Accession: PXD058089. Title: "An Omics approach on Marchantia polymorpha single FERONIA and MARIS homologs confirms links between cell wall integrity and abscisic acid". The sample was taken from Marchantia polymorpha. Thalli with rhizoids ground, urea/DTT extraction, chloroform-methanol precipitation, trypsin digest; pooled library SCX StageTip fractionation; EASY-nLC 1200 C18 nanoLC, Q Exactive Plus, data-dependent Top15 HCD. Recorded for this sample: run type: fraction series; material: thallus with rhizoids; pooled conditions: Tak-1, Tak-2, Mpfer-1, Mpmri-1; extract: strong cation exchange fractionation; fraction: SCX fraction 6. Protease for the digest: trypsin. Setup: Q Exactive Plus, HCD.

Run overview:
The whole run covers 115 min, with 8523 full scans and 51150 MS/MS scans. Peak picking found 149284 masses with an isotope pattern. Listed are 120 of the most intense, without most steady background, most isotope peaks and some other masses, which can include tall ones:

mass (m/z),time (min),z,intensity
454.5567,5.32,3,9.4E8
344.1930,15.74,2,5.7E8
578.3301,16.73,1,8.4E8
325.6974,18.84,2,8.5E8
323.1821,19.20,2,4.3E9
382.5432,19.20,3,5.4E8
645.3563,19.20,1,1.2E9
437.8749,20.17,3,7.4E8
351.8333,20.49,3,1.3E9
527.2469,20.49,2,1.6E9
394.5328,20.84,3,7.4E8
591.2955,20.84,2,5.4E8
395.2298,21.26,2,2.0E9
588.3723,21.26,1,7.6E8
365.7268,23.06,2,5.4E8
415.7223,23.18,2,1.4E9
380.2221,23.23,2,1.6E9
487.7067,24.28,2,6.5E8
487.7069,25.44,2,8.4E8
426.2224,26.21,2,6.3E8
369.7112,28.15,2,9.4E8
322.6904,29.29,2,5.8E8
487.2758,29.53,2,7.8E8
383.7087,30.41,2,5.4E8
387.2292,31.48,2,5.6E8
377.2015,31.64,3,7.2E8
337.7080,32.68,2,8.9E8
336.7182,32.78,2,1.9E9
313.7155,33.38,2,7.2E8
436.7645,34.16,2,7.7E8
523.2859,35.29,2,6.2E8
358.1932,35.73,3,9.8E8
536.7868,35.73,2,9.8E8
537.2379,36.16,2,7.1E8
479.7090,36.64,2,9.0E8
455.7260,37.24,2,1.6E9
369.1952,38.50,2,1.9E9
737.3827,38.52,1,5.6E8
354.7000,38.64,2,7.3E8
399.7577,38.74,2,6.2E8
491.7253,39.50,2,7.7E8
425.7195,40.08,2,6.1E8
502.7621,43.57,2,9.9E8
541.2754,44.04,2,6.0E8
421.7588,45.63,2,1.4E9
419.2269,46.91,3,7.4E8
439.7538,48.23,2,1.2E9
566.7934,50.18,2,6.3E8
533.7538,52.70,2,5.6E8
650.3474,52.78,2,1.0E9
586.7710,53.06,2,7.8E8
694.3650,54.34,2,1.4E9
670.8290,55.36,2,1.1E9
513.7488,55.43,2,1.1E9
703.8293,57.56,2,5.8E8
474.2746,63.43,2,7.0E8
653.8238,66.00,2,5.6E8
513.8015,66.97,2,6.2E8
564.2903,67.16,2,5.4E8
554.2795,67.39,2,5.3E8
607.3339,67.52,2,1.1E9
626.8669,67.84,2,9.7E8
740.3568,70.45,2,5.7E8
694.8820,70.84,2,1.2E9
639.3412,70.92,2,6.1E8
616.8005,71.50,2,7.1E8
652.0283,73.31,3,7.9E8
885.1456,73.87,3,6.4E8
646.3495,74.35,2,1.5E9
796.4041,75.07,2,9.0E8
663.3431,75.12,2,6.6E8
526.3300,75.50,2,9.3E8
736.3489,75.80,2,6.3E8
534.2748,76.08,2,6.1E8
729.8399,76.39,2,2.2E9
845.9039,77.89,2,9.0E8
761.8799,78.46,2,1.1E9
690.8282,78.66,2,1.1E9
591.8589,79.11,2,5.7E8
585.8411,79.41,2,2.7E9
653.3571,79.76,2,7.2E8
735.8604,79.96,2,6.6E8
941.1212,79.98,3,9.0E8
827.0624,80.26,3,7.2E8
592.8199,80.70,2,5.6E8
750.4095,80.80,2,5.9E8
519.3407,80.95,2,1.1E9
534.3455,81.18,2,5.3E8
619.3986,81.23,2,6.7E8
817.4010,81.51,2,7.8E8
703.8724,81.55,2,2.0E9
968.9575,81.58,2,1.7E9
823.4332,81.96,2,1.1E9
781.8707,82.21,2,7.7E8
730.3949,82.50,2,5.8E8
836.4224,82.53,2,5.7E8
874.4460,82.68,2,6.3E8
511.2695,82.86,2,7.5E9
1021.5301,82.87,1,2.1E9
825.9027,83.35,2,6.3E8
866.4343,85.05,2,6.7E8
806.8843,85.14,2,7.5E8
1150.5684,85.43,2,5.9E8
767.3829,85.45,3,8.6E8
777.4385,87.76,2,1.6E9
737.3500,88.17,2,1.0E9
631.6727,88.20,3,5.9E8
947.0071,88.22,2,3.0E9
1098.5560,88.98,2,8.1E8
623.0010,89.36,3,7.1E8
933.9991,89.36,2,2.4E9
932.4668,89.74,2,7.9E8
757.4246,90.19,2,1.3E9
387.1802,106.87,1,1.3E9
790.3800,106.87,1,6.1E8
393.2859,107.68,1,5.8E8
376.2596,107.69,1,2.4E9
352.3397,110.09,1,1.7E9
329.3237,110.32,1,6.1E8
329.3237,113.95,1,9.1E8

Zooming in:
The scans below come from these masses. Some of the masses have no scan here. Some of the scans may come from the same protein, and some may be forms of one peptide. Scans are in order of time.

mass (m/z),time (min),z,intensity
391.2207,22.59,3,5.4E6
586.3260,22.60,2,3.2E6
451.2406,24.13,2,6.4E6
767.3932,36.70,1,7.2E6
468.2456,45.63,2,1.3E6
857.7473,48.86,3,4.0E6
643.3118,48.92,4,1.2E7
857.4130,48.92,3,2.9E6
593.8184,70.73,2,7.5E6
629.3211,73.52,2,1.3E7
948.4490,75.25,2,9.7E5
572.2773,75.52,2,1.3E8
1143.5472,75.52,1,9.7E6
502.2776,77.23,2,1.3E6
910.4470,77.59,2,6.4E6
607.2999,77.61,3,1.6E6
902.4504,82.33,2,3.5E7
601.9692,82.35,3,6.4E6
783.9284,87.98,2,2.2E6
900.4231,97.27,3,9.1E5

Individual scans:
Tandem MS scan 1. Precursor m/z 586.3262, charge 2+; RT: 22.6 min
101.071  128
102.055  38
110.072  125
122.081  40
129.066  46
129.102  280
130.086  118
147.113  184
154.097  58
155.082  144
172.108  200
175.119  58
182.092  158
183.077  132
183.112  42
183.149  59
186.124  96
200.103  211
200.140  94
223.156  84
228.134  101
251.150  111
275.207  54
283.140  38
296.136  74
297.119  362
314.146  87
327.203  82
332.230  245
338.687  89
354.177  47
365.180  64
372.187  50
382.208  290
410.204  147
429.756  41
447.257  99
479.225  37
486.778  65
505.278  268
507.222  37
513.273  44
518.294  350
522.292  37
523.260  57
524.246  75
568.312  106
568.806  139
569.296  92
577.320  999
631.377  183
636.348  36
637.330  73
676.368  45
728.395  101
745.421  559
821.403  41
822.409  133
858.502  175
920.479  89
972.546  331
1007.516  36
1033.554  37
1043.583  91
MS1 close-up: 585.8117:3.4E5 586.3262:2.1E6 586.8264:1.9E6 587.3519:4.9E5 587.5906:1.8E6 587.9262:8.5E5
Shortlist: {"QANINIADGKK": "99%"}
From: Band 7 domain-containing protein (AXG93_4485s1080, A0A176WH56)
Assignments: 147.113 -> y1 | 275.207 -> y2 | 332.230 -> y3 | 447.257 -> y4 | 518.294 -> y5 | 631.377 -> y6 | 745.421 -> y7 | 858.502 -> y8 | 429.756 -> y8++ | 972.546 -> y9 | 486.778 -> y9++ | 1043.583 -> y10 | 522.292 -> y10++ | 200.103 -> b2 | 314.146 -> b3 | 513.273 -> b10++ | 129.102 -> y1-H2O | 130.086 -> y1-NH3 | 728.395 -> y7-NH3 | 182.092 -> b2-H2O | 183.077 -> b2-NH3 | 296.136 -> b3-H2O | 297.119 -> b3-NH3 | 410.204 -> b4-NH3 | 523.260 -> b5-H2O | 524.246 -> b5-NH3 | 636.348 -> b6-H2O | 637.330 -> b6-NH3 | 822.409 -> b8-H2O | 101.071 -> a1 | 172.108 -> a2 | 577.320 -> precursor-H2O++ | 186.124 -> internal-GK | 200.140 -> internal-NI-CO | 228.134 -> internal-NI | 372.187 -> internal-ADGK

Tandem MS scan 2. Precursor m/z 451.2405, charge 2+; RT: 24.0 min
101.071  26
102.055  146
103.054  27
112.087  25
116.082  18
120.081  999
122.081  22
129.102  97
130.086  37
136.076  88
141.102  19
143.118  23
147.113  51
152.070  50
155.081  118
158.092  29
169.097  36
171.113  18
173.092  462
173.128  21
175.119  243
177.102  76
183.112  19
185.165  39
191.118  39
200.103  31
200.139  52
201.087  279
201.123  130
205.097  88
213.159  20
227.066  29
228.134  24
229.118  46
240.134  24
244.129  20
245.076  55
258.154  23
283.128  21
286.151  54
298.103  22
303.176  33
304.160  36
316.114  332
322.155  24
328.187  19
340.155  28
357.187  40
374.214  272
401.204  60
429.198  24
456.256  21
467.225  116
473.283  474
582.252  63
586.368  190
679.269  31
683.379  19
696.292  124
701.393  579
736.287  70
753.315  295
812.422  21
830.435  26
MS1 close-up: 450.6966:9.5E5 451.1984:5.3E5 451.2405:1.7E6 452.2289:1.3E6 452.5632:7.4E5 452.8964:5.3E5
Shortlist: {"AEDIVAQR": "99%"}
From: peroxidase (AXG93_1847s1510, A0A176VIS0)
Assignments: 175.119 -> y1 | 303.176 -> y2 | 374.214 -> y3 | 473.283 -> y4 | 586.368 -> y5 | 701.393 -> y6 | 830.435 -> y7 | 201.087 -> b2 | 316.114 -> b3 | 429.198 -> b4 | 158.092 -> y1-NH3 | 286.151 -> y2-NH3 | 357.187 -> y3-NH3 | 456.256 -> y4-NH3 | 683.379 -> y6-H2O | 812.422 -> y7-H2O | 298.103 -> b3-H2O | 173.092 -> a2 | 401.204 -> a4 | 143.118 -> internal-VA-CO | 171.113 -> internal-VA | 185.165 -> internal-IV-CO | 200.103 -> internal-AQ | 201.123 -> internal-DI-CO | 213.159 -> internal-IV | 227.066 -> internal-ED-H2O | 229.118 -> internal-DI | 245.076 -> internal-ED | 328.187 -> internal-DIV | 101.071 -> Q immonium | 102.055 -> E immonium | 112.087 -> R-NH3 immonium

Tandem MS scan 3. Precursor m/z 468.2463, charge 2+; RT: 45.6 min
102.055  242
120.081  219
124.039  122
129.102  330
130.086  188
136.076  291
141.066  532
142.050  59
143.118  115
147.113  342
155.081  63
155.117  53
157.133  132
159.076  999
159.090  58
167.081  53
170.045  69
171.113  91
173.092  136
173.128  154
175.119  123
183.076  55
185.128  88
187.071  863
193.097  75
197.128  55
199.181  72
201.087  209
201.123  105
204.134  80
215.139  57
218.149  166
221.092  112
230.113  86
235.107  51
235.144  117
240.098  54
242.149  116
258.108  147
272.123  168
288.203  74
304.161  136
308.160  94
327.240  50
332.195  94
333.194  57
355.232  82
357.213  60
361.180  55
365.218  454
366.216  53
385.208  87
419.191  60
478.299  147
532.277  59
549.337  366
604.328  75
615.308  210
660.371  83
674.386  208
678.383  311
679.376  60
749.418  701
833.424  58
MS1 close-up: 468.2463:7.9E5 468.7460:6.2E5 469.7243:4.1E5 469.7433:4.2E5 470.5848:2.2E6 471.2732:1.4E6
Shortlist: {"GEAEAIFAK": "99%"}
From: Band 7 domain-containing protein (AXG93_4485s1080, A0A176WH56)
Assignments: 147.113 -> y1 | 218.149 -> y2 | 365.218 -> y3 | 478.299 -> y4 | 549.337 -> y5 | 678.383 -> y6 | 749.418 -> y7 | 187.071 -> b2 | 258.108 -> b3 | 129.102 -> y1-H2O | 130.086 -> y1-NH3 | 201.123 -> y2-NH3 | 660.371 -> y6-H2O | 240.098 -> b3-H2O | 159.076 -> a2 | 230.113 -> a3 | 157.133 -> internal-AI-CO | 173.092 -> internal-EA-CO | 183.076 -> internal-EA-H2O | 185.128 -> internal-AI | 201.087 -> internal-EA | 272.123 -> internal-AEA | 332.195 -> internal-AIF | 385.208 -> internal-AEAI | 102.055 -> E immonium | 120.081 -> F immonium

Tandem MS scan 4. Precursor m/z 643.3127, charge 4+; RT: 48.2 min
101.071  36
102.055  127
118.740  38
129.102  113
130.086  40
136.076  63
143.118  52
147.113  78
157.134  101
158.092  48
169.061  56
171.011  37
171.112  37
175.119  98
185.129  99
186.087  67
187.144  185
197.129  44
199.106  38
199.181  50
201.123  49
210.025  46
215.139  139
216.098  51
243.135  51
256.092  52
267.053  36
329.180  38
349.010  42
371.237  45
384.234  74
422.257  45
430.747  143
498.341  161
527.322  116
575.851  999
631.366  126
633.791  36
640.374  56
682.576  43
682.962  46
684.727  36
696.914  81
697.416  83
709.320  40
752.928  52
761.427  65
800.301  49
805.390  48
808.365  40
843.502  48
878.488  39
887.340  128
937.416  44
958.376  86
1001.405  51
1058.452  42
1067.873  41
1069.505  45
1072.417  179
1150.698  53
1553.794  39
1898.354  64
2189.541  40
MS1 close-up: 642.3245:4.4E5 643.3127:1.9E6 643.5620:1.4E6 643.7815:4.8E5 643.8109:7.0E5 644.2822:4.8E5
Shortlist: {"EGSSQESDNDELEPPLKTDKPVR": "90%"}
From: Band 7 domain-containing protein (AXG93_4485s1080, A0A176WH56)
Assignments: 175.119 -> y1 | 371.237 -> y3 | 843.502 -> y7 | 422.257 -> y7++ | 527.322 -> y9++ | 1150.698 -> y10 | 575.851 -> y10++ | 384.234 -> y10+++ | 640.374 -> y11++ | 696.914 -> y12++ | 761.427 -> y13++ | 158.092 -> y1-NH3 | 631.366 -> y11-H2O++ | 752.928 -> y13-NH3++ | 169.061 -> b2-H2O | 256.092 -> b3-H2O | 102.055 -> a1 | 197.129 -> internal-PV | 215.139 -> internal-EL-CO | 216.098 -> internal-SQ | 243.135 -> internal-EL | 101.071 -> Q immonium | 697.416 -> y12++ isotope

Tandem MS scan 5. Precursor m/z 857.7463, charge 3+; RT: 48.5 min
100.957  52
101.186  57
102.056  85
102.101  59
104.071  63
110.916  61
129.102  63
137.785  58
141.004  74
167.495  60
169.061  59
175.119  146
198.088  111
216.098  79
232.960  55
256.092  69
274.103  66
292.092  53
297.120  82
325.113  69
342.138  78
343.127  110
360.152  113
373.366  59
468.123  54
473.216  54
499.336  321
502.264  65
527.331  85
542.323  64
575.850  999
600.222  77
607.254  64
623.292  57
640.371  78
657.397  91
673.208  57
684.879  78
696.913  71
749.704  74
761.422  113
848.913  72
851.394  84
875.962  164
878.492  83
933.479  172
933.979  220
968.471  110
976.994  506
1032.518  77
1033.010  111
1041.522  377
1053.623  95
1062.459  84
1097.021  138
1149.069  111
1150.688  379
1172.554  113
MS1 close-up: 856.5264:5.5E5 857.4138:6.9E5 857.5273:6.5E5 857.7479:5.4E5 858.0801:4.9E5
Shortlist: {"EGSSQESDNDELEPPLKTDKPVR as its M+1 isotope": "99%"}
From: Band 7 domain-containing protein (AXG93_4485s1080, A0A176WH56)
Assignments: 175.119 -> y1 | 499.336 -> y4 | 1053.623 -> y9 | 527.331 -> y9++ | 1150.688 -> y10 | 575.850 -> y10++ | 640.371 -> y11++ | 696.913 -> y12++ | 761.422 -> y13++ | 875.962 -> y15++ | 933.479 -> y16++ | 976.994 -> y17++ | 1041.522 -> y18++ | 1149.069 -> y20++ | 274.103 -> b3 | 968.471 -> y17-NH3++ | 1032.518 -> y18-H2O++ | 1033.010 -> y18-NH3++ | 1097.021 -> y19-NH3++ | 169.061 -> b2-H2O | 256.092 -> b3-H2O | 343.127 -> b4-H2O | 600.222 -> b6-H2O | 102.056 -> a1 | 851.394 -> precursor-H2O+++ | 198.088 -> internal-SQ-H2O | 216.098 -> internal-SQ | 360.152 -> internal-GSSQ | 933.979 -> y16++ isotope

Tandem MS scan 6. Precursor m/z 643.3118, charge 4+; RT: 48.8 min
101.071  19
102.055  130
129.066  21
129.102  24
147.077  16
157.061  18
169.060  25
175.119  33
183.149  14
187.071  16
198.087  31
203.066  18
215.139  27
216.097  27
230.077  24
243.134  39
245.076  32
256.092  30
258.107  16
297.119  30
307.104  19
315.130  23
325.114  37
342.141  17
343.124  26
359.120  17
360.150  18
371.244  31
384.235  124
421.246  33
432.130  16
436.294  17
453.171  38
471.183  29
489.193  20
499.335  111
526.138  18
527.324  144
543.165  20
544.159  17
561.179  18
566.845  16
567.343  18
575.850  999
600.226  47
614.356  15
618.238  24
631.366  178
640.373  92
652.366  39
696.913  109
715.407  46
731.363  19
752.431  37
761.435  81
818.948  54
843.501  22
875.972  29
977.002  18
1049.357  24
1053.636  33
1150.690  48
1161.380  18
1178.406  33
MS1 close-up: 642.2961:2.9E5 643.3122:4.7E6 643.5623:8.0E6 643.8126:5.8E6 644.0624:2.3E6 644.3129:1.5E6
The same precursor as scan 4. Shared peaks include that scan's y7, y9++, y10, y10++, y10+++, y11++, y12++ and y13++.
Shortlist: {"EGSSQESDNDELEPPLKTDKPVR": "99%"}
From: Band 7 domain-containing protein (AXG93_4485s1080, A0A176WH56)
Assignments: 175.119 -> y1 | 371.244 -> y3 | 499.335 -> y4 | 614.356 -> y5 | 715.407 -> y6 | 843.501 -> y7 | 1053.636 -> y9 | 527.324 -> y9++ | 1150.690 -> y10 | 575.850 -> y10++ | 384.235 -> y10+++ | 640.373 -> y11++ | 696.913 -> y12++ | 761.435 -> y13++ | 818.948 -> y14++ | 875.972 -> y15++ | 977.002 -> y17++ | 187.071 -> b2 | 489.193 -> b5 | 618.238 -> b6 | 1049.357 -> b10 | 1178.406 -> b11 | 566.845 -> y10-H2O++ | 567.343 -> y10-NH3++ | 631.366 -> y11-H2O++ | 752.431 -> y13-H2O++ | 169.060 -> b2-H2O | 256.092 -> b3-H2O | 343.124 -> b4-H2O | 471.183 -> b5-H2O | 600.226 -> b6-H2O | 1161.380 -> b11-NH3 | 102.055 -> a1 | 198.087 -> internal-SQ-H2O | 203.066 -> internal-SD | 215.139 -> internal-EL-CO | 216.097 -> internal-SQ | 230.077 -> internal-DN | 243.134 -> internal-EL | 245.076 -> internal-DE | 258.107 -> internal-QE | 359.120 -> internal-NDE | 360.150 -> internal-GSSQ | 436.294 -> internal-PPLK | 652.366 -> internal-PPLKTD | 101.071 -> Q immonium

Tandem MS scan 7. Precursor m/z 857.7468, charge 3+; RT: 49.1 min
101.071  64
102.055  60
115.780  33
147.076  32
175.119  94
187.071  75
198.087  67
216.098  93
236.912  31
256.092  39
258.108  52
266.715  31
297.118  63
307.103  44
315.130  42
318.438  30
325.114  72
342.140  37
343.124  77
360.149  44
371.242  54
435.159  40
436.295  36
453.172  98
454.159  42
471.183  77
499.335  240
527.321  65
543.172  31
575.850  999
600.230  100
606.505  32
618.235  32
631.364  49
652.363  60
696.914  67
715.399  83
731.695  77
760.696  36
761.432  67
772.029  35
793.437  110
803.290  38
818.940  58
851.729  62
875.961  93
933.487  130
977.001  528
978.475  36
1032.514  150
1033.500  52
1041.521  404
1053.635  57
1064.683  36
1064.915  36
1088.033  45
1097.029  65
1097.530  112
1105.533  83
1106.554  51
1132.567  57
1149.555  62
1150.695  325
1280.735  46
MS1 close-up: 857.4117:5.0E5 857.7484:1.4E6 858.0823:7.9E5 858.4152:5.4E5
Shortlist: {"EGSSQESDNDELEPPLKTDKPVR as its M+1 isotope": "99%"}
From: Band 7 domain-containing protein (AXG93_4485s1080, A0A176WH56)
Assignments: 175.119 -> y1 | 371.242 -> y3 | 499.335 -> y4 | 715.399 -> y6 | 1053.635 -> y9 | 527.321 -> y9++ | 1150.695 -> y10 | 575.850 -> y10++ | 696.914 -> y12++ | 761.432 -> y13++ | 818.940 -> y14++ | 875.961 -> y15++ | 933.487 -> y16++ | 977.001 -> y17++ | 1041.521 -> y18++ | 1105.533 -> y19++ | 187.071 -> b2 | 618.235 -> b6 | 631.364 -> y11-H2O++ | 1032.514 -> y18-H2O++ | 1097.029 -> y19-NH3++ | 256.092 -> b3-H2O | 343.124 -> b4-H2O | 471.183 -> b5-H2O | 600.230 -> b6-H2O | 102.055 -> a1 | 851.729 -> precursor-NH3+++ | 198.087 -> internal-SQ-H2O | 216.098 -> internal-SQ | 258.108 -> internal-QE | 360.149 -> internal-GSSQ | 652.363 -> internal-PPLKTD | 101.071 -> Q immonium | 1097.530 -> y19-NH3++ isotope

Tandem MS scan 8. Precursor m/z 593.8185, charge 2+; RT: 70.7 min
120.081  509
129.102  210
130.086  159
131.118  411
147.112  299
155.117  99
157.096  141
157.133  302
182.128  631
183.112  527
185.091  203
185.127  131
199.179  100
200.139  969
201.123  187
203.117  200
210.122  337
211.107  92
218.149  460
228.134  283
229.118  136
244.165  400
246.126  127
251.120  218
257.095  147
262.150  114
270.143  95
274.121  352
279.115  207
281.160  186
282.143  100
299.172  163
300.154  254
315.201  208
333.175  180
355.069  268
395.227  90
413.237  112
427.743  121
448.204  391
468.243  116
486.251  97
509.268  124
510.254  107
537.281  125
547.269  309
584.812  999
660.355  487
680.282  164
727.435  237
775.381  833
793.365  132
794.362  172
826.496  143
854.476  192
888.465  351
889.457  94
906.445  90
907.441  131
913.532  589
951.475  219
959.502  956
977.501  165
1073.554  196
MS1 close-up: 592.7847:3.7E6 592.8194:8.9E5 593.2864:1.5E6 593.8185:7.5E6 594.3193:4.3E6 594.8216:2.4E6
Shortlist: {"QVALDLVDDAK": "99%"}
From: peroxidase (AXG93_1847s1510, A0A176VIS0)
Assignments: 147.112 -> y1 | 218.149 -> y2 | 333.175 -> y3 | 448.204 -> y4 | 547.269 -> y5 | 660.355 -> y6 | 775.381 -> y7 | 888.465 -> y8 | 959.502 -> y9 | 228.134 -> b2 | 299.172 -> b3 | 129.102 -> y1-H2O | 130.086 -> y1-NH3 | 201.123 -> y2-NH3 | 210.122 -> b2-H2O | 211.107 -> b2-NH3 | 281.160 -> b3-H2O | 282.143 -> b3-NH3 | 395.227 -> b4-NH3 | 509.268 -> b5-H2O | 510.254 -> b5-NH3 | 951.475 -> b9-H2O | 200.139 -> a2 | 584.812 -> precursor-H2O++ | 157.133 -> internal-AL-CO | 185.127 -> internal-AL | 229.118 -> internal-LD | 300.154 -> internal-ALD | 413.237 -> internal-ALDL

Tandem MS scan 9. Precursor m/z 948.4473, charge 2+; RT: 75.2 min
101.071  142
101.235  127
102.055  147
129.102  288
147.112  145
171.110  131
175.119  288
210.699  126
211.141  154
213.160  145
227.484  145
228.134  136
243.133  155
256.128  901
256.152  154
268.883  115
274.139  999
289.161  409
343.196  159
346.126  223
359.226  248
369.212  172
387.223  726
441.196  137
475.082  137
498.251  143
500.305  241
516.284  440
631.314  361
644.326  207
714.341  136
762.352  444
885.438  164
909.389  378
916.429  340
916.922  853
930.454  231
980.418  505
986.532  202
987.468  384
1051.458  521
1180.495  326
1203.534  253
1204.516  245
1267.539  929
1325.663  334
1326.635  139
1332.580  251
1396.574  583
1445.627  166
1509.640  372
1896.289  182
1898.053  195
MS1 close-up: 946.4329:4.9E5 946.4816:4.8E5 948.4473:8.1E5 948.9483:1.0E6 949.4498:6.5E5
Shortlist: {"SSVILESEAAM[+15.9949]MDQVNR": "95%"}
From: Band 7 domain-containing protein (AXG93_4485s1080, A0A176WH56)
Assignments: 175.119 -> y1 | 289.161 -> y2 | 516.284 -> y4 | 631.314 -> y5 | 762.352 -> y6 | 909.389 -> y7 | 980.418 -> y8 | 1051.458 -> y9 | 1180.495 -> y10 | 1267.539 -> y11 | 1396.574 -> y12 | 1509.640 -> y13 | 274.139 -> b3 | 387.223 -> b4 | 500.305 -> b5 | 916.429 -> y8-CH4SO | 987.468 -> y9-CH4SO | 1203.534 -> y11-CH4SO | 1332.580 -> y12-CH4SO | 256.128 -> b3-H2O | 369.212 -> b4-H2O | 359.226 -> a4 | 213.160 -> internal-VI | 228.134 -> internal-QV | 243.133 -> internal-LE | 346.126 -> internal-ESE | 101.071 -> Q immonium | 102.055 -> E immonium

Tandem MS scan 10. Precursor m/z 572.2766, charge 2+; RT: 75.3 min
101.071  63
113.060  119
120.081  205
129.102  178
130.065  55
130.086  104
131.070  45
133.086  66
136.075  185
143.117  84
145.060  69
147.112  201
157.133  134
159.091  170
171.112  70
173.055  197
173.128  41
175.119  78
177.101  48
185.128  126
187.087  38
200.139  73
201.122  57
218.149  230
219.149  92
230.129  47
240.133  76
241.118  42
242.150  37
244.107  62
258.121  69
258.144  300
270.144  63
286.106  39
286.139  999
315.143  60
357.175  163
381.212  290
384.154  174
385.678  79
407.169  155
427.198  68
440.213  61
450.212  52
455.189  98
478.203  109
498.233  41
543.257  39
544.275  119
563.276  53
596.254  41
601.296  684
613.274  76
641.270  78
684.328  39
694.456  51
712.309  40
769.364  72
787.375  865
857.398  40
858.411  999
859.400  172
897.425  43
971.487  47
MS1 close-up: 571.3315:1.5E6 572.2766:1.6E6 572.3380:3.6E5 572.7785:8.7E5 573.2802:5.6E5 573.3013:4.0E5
Shortlist: {"DGLAWGYYAK": "99%"}
From: peroxidase (AXG93_1847s1510, A0A176VIS0)
Assignments: 147.112 -> y1 | 218.149 -> y2 | 381.212 -> y3 | 544.275 -> y4 | 601.296 -> y5 | 787.375 -> y6 | 858.411 -> y7 | 971.487 -> y8 | 173.055 -> b2 | 286.139 -> b3 | 357.175 -> b4 | 543.257 -> b5 | 129.102 -> y1-H2O | 130.086 -> y1-NH3 | 200.139 -> y2-H2O | 201.122 -> y2-NH3 | 385.678 -> y6-NH3++ | 145.060 -> a2 | 258.144 -> a3 | 143.117 -> internal-GL-CO | 157.133 -> internal-LA-CO | 171.112 -> internal-GL | 185.128 -> internal-LA | 230.129 -> internal-AW-CO | 242.150 -> internal-GLA | 244.107 -> internal-WG | 258.121 -> internal-AW | 315.143 -> internal-AWG | 384.154 -> internal-GYY | 407.169 -> internal-WGY | 455.189 -> internal-GYYA | 478.203 -> internal-AWGY | 136.075 -> Y immonium | 159.091 -> W immonium

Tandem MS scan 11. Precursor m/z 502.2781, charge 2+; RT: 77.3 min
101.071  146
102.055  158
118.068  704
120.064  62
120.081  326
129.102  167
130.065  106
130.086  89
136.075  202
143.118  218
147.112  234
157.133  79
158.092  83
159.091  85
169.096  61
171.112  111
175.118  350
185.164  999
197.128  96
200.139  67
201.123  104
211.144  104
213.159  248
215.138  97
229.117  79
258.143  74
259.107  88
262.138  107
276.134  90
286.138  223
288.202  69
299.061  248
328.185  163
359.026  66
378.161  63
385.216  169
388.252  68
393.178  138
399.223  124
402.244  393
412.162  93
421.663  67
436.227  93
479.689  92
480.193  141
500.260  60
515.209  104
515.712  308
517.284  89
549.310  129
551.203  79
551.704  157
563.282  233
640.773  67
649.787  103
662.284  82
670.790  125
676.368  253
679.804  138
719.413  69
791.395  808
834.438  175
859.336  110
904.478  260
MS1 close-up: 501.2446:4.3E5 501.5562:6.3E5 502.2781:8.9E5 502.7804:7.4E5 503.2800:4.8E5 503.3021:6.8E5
Shortlist: {"VLDLGLMDK": "99%"}
From: ADP-ribosylation factor-like protein 2 (AXG93_592s1060, A0A176VBW0)
Assignments: 147.112 -> y1 | 262.138 -> y2 | 393.178 -> y3 | 563.282 -> y5 | 676.368 -> y6 | 791.395 -> y7 | 904.478 -> y8 | 213.159 -> b2 | 328.185 -> b3 | 129.102 -> y1-H2O | 130.086 -> y1-NH3 | 185.164 -> a2 | 286.138 -> internal-DLG | 399.223 -> internal-LDLG

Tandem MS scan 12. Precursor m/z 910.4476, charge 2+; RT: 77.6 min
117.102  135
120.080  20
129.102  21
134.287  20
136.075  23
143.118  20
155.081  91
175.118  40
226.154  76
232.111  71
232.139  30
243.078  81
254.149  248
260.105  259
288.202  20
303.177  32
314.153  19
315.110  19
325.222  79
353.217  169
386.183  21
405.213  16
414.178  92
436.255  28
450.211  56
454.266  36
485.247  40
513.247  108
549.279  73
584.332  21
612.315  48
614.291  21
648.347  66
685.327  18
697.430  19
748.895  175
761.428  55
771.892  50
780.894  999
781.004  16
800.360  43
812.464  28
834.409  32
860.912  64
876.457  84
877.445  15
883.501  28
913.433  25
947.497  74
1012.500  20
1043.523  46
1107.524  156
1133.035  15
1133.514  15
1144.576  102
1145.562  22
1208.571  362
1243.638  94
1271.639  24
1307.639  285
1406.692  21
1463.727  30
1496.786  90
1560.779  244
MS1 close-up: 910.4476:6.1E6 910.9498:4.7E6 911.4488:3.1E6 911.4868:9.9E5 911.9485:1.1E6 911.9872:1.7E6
Shortlist: {"VC[+57.0215]PGVVTC[+57.0215]ADIVVM[+15.9949]AGR": "99%"}
From: peroxidase (AXG93_1847s1510, A0A176VIS0)
Assignments: 175.118 -> y1 | 232.139 -> y2 | 303.177 -> y3 | 450.211 -> y4 | 549.279 -> y5 | 648.347 -> y6 | 761.428 -> y7 | 876.457 -> y8 | 947.497 -> y9 | 1107.524 -> y10 | 1208.571 -> y11 | 1307.639 -> y12 | 1463.727 -> y14 | 1560.779 -> y15 | 780.894 -> y15++ | 860.912 -> y16++ | 260.105 -> b2 | 414.178 -> b4 | 513.247 -> b5 | 612.315 -> b6 | 697.430 -> y7-CH4SO | 812.464 -> y8-CH4SO | 883.501 -> y9-CH4SO | 1043.523 -> y10-CH4SO | 1144.576 -> y11-CH4SO | 1243.638 -> y12-CH4SO | 1496.786 -> y15-CH4SO | 748.895 -> y15-CH4SO++ | 771.892 -> y15-H2O++ | 232.111 -> a2 | 386.183 -> a4 | 155.081 -> internal-PG | 254.149 -> internal-PGV | 315.110 -> internal-C[+57.0215]PG | 353.217 -> internal-PGVV | 454.266 -> internal-PGVVT | 614.291 -> internal-PGVVTC[+57.0215]

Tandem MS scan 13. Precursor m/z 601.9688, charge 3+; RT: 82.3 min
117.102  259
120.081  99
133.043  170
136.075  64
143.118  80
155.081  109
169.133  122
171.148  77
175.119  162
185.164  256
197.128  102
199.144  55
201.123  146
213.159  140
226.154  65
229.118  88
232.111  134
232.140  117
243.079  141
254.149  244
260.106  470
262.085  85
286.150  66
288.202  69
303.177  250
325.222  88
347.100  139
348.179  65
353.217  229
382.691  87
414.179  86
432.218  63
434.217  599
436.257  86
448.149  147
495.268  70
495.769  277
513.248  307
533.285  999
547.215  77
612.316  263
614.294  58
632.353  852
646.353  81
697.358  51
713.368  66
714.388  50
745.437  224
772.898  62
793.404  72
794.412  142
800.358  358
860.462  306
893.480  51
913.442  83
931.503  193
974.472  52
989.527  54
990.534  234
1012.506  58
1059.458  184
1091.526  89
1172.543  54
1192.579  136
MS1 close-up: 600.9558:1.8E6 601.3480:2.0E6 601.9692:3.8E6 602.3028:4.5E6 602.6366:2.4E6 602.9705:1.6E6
Relative to scan 12, this peptide measures about 16.00 Da lighter. The peaks in common include that scan's b2, b4, b5, b6, y1, y2 and y3. Shifted by that mass: scan 12's y4 to 434.217, y5 to 533.285, y6 to 632.353, y7 to 745.437, y8 to 860.462.
Shortlist: {"VC[+57.0215]PGVVTC[+57.0215]ADIVVMAGR": "99%"}
From: peroxidase (AXG93_1847s1510, A0A176VIS0)
Assignments: 175.119 -> y1 | 232.140 -> y2 | 303.177 -> y3 | 434.217 -> y4 | 533.285 -> y5 | 632.353 -> y6 | 745.437 -> y7 | 860.462 -> y8 | 931.503 -> y9 | 1091.526 -> y10 | 1192.579 -> y11 | 772.898 -> y15++ | 260.106 -> b2 | 414.179 -> b4 | 513.248 -> b5 | 612.316 -> b6 | 713.368 -> b7 | 1059.458 -> b10 | 1172.543 -> b11 | 286.150 -> y3-NH3 | 232.111 -> a2 | 155.081 -> internal-PG | 171.148 -> internal-VV-CO | 185.164 -> internal-IV-CO | 199.144 -> internal-VV | 201.123 -> internal-VT | 213.159 -> internal-IV | 229.118 -> internal-DI | 254.149 -> internal-PGV | 262.085 -> internal-TC[+57.0215] | 347.100 -> internal-C[+57.0215]AD | 353.217 -> internal-PGVV | 448.149 -> internal-TC[+57.0215]AD | 614.294 -> internal-PGVVTC[+57.0215] | 133.043 -> C(cam) immonium

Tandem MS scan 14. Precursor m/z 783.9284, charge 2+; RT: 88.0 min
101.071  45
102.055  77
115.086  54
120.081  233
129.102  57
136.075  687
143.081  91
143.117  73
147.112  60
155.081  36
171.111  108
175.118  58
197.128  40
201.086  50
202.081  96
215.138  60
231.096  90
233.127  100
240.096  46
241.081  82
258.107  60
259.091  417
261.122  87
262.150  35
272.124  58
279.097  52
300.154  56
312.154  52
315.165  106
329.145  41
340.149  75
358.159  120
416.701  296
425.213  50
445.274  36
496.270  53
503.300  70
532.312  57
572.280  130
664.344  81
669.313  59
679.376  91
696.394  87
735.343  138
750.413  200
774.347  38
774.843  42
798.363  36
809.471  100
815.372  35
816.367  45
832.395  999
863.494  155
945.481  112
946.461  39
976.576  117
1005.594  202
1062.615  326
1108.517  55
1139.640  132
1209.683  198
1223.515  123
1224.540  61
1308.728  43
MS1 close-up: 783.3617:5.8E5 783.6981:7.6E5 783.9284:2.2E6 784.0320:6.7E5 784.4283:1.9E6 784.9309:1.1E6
Shortlist: {"VAEQYLLAFSNIAK": "99%"}
From: Band 7 domain-containing protein (AXG93_4485s1080, A0A176WH56)
Assignments: 147.112 -> y1 | 445.274 -> y4 | 532.312 -> y5 | 679.376 -> y6 | 750.413 -> y7 | 863.494 -> y8 | 976.576 -> y9 | 1139.640 -> y10 | 171.111 -> b2 | 300.154 -> b3 | 129.102 -> y1-H2O | 143.117 -> a2 | 315.165 -> internal-SNI | 329.145 -> internal-AEQ | 101.071 -> Q immonium | 102.055 -> E immonium | 120.081 -> F immonium | 136.075 -> Y immonium

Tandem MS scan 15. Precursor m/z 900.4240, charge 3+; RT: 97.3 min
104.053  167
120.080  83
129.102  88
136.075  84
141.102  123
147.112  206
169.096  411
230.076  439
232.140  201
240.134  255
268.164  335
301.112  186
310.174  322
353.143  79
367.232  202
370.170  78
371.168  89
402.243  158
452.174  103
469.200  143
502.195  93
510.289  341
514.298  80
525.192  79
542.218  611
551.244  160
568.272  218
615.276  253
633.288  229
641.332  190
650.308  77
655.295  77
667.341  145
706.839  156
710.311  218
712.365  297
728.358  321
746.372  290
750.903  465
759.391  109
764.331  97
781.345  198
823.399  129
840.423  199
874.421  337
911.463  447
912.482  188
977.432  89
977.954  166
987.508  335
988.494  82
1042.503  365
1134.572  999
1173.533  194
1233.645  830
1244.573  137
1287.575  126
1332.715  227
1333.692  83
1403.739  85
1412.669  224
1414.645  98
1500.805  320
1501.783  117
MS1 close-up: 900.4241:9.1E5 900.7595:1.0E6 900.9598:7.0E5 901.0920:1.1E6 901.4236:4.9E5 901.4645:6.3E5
Shortlist: {"EGTTMLLPSNAGDPAAMMAQAMSIYK": "99%"}
From: Band 7 domain-containing protein (AXG93_4485s1080, A0A176WH56)
Assignments: 147.112 -> y1 | 310.174 -> y2 | 510.289 -> y4 | 641.332 -> y5 | 712.365 -> y6 | 840.423 -> y7 | 911.463 -> y8 | 1042.503 -> y9 | 1173.533 -> y10 | 1244.573 -> y11 | 1412.669 -> y13 | 706.839 -> y13++ | 977.432 -> y19++ | 633.288 -> b6 | 746.372 -> b7 | 1287.575 -> b13 | 129.102 -> y1-H2O | 823.399 -> y7-NH3 | 502.195 -> b5-H2O | 615.276 -> b6-H2O | 728.358 -> b7-H2O | 240.134 -> internal-PAA | 370.170 -> internal-PSNA | 542.218 -> internal-PSNAGD | 104.053 -> M immonium | 136.075 -> Y immonium
Further peaks fit a co-eluting peptide: DNAPAVVFIDELDAVGR [z=2] - 230.076 -> b2 | 232.140 -> y2 | 301.112 -> b3 | 402.243 -> y4 | 469.200 -> b5 | 568.272 -> b6 | 667.341 -> b7 | 759.391 -> y7 | 874.421 -> y8 | 987.508 -> y9 | 1134.572 -> y10 | 1233.645 -> y11 | 1332.715 -> y12 | 1403.739 -> y13 | 1500.805 -> y14

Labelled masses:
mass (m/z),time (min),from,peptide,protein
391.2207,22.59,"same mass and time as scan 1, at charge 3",QANINIADGKK,Band 7 domain-containing protein (A0A176WH56)
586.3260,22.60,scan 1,QANINIADGKK,Band 7 domain-containing protein (A0A176WH56)
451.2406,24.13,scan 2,AEDIVAQR,peroxidase (A0A176VIS0)
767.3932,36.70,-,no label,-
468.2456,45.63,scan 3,GEAEAIFAK,Band 7 domain-containing protein (A0A176WH56)
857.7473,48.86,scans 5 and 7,EGSSQESDNDELEPPLKTDKPVR as its M+1 isotope,Band 7 domain-containing protein (A0A176WH56)
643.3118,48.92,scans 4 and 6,EGSSQESDNDELEPPLKTDKPVR,Band 7 domain-containing protein (A0A176WH56)
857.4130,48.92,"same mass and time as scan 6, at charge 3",EGSSQESDNDELEPPLKTDKPVR,Band 7 domain-containing protein (A0A176WH56)
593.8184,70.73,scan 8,QVALDLVDDAK,peroxidase (A0A176VIS0)
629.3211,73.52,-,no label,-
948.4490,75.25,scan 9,SSVILESEAAM[+15.9949]MDQVNR,Band 7 domain-containing protein (A0A176WH56)
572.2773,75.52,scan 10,DGLAWGYYAK,peroxidase (A0A176VIS0)
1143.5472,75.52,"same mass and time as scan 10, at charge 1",DGLAWGYYAK,peroxidase (A0A176VIS0)
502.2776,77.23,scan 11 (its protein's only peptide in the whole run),VLDLGLMDK,ADP-ribosylation factor-like protein 2 (A0A176VBW0) (rests on one peptide)
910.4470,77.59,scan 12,VC[+57.0215]PGVVTC[+57.0215]ADIVVM[+15.9949]AGR,peroxidase (A0A176VIS0)
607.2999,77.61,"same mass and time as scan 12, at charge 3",VC[+57.0215]PGVVTC[+57.0215]ADIVVM[+15.9949]AGR,peroxidase (A0A176VIS0)
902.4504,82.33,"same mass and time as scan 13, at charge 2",VC[+57.0215]PGVVTC[+57.0215]ADIVVMAGR,peroxidase (A0A176VIS0)
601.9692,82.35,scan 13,VC[+57.0215]PGVVTC[+57.0215]ADIVVMAGR,peroxidase (A0A176VIS0)
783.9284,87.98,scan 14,VAEQYLLAFSNIAK,Band 7 domain-containing protein (A0A176WH56)
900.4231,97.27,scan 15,EGTTMLLPSNAGDPAAMMAQAMSIYK,Band 7 domain-containing protein (A0A176WH56)

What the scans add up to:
- Scans 1, 3, 4, 5, 6, 7, 9, 14 and 15: 6 peptides of Band 7 domain-containing protein (AXG93_4485s1080, A0A176WH56). These scans cover residues 334-361, 364-372, 400-439 and 467-489 of its 528 residues.
- Scans 2, 8, 10, 12 and 13: 4 peptides of peroxidase (AXG93_1847s1510, A0A176VIS0). These scans cover residues 138-147, 152-159, 237-247 and 253-269 of its 481 residues.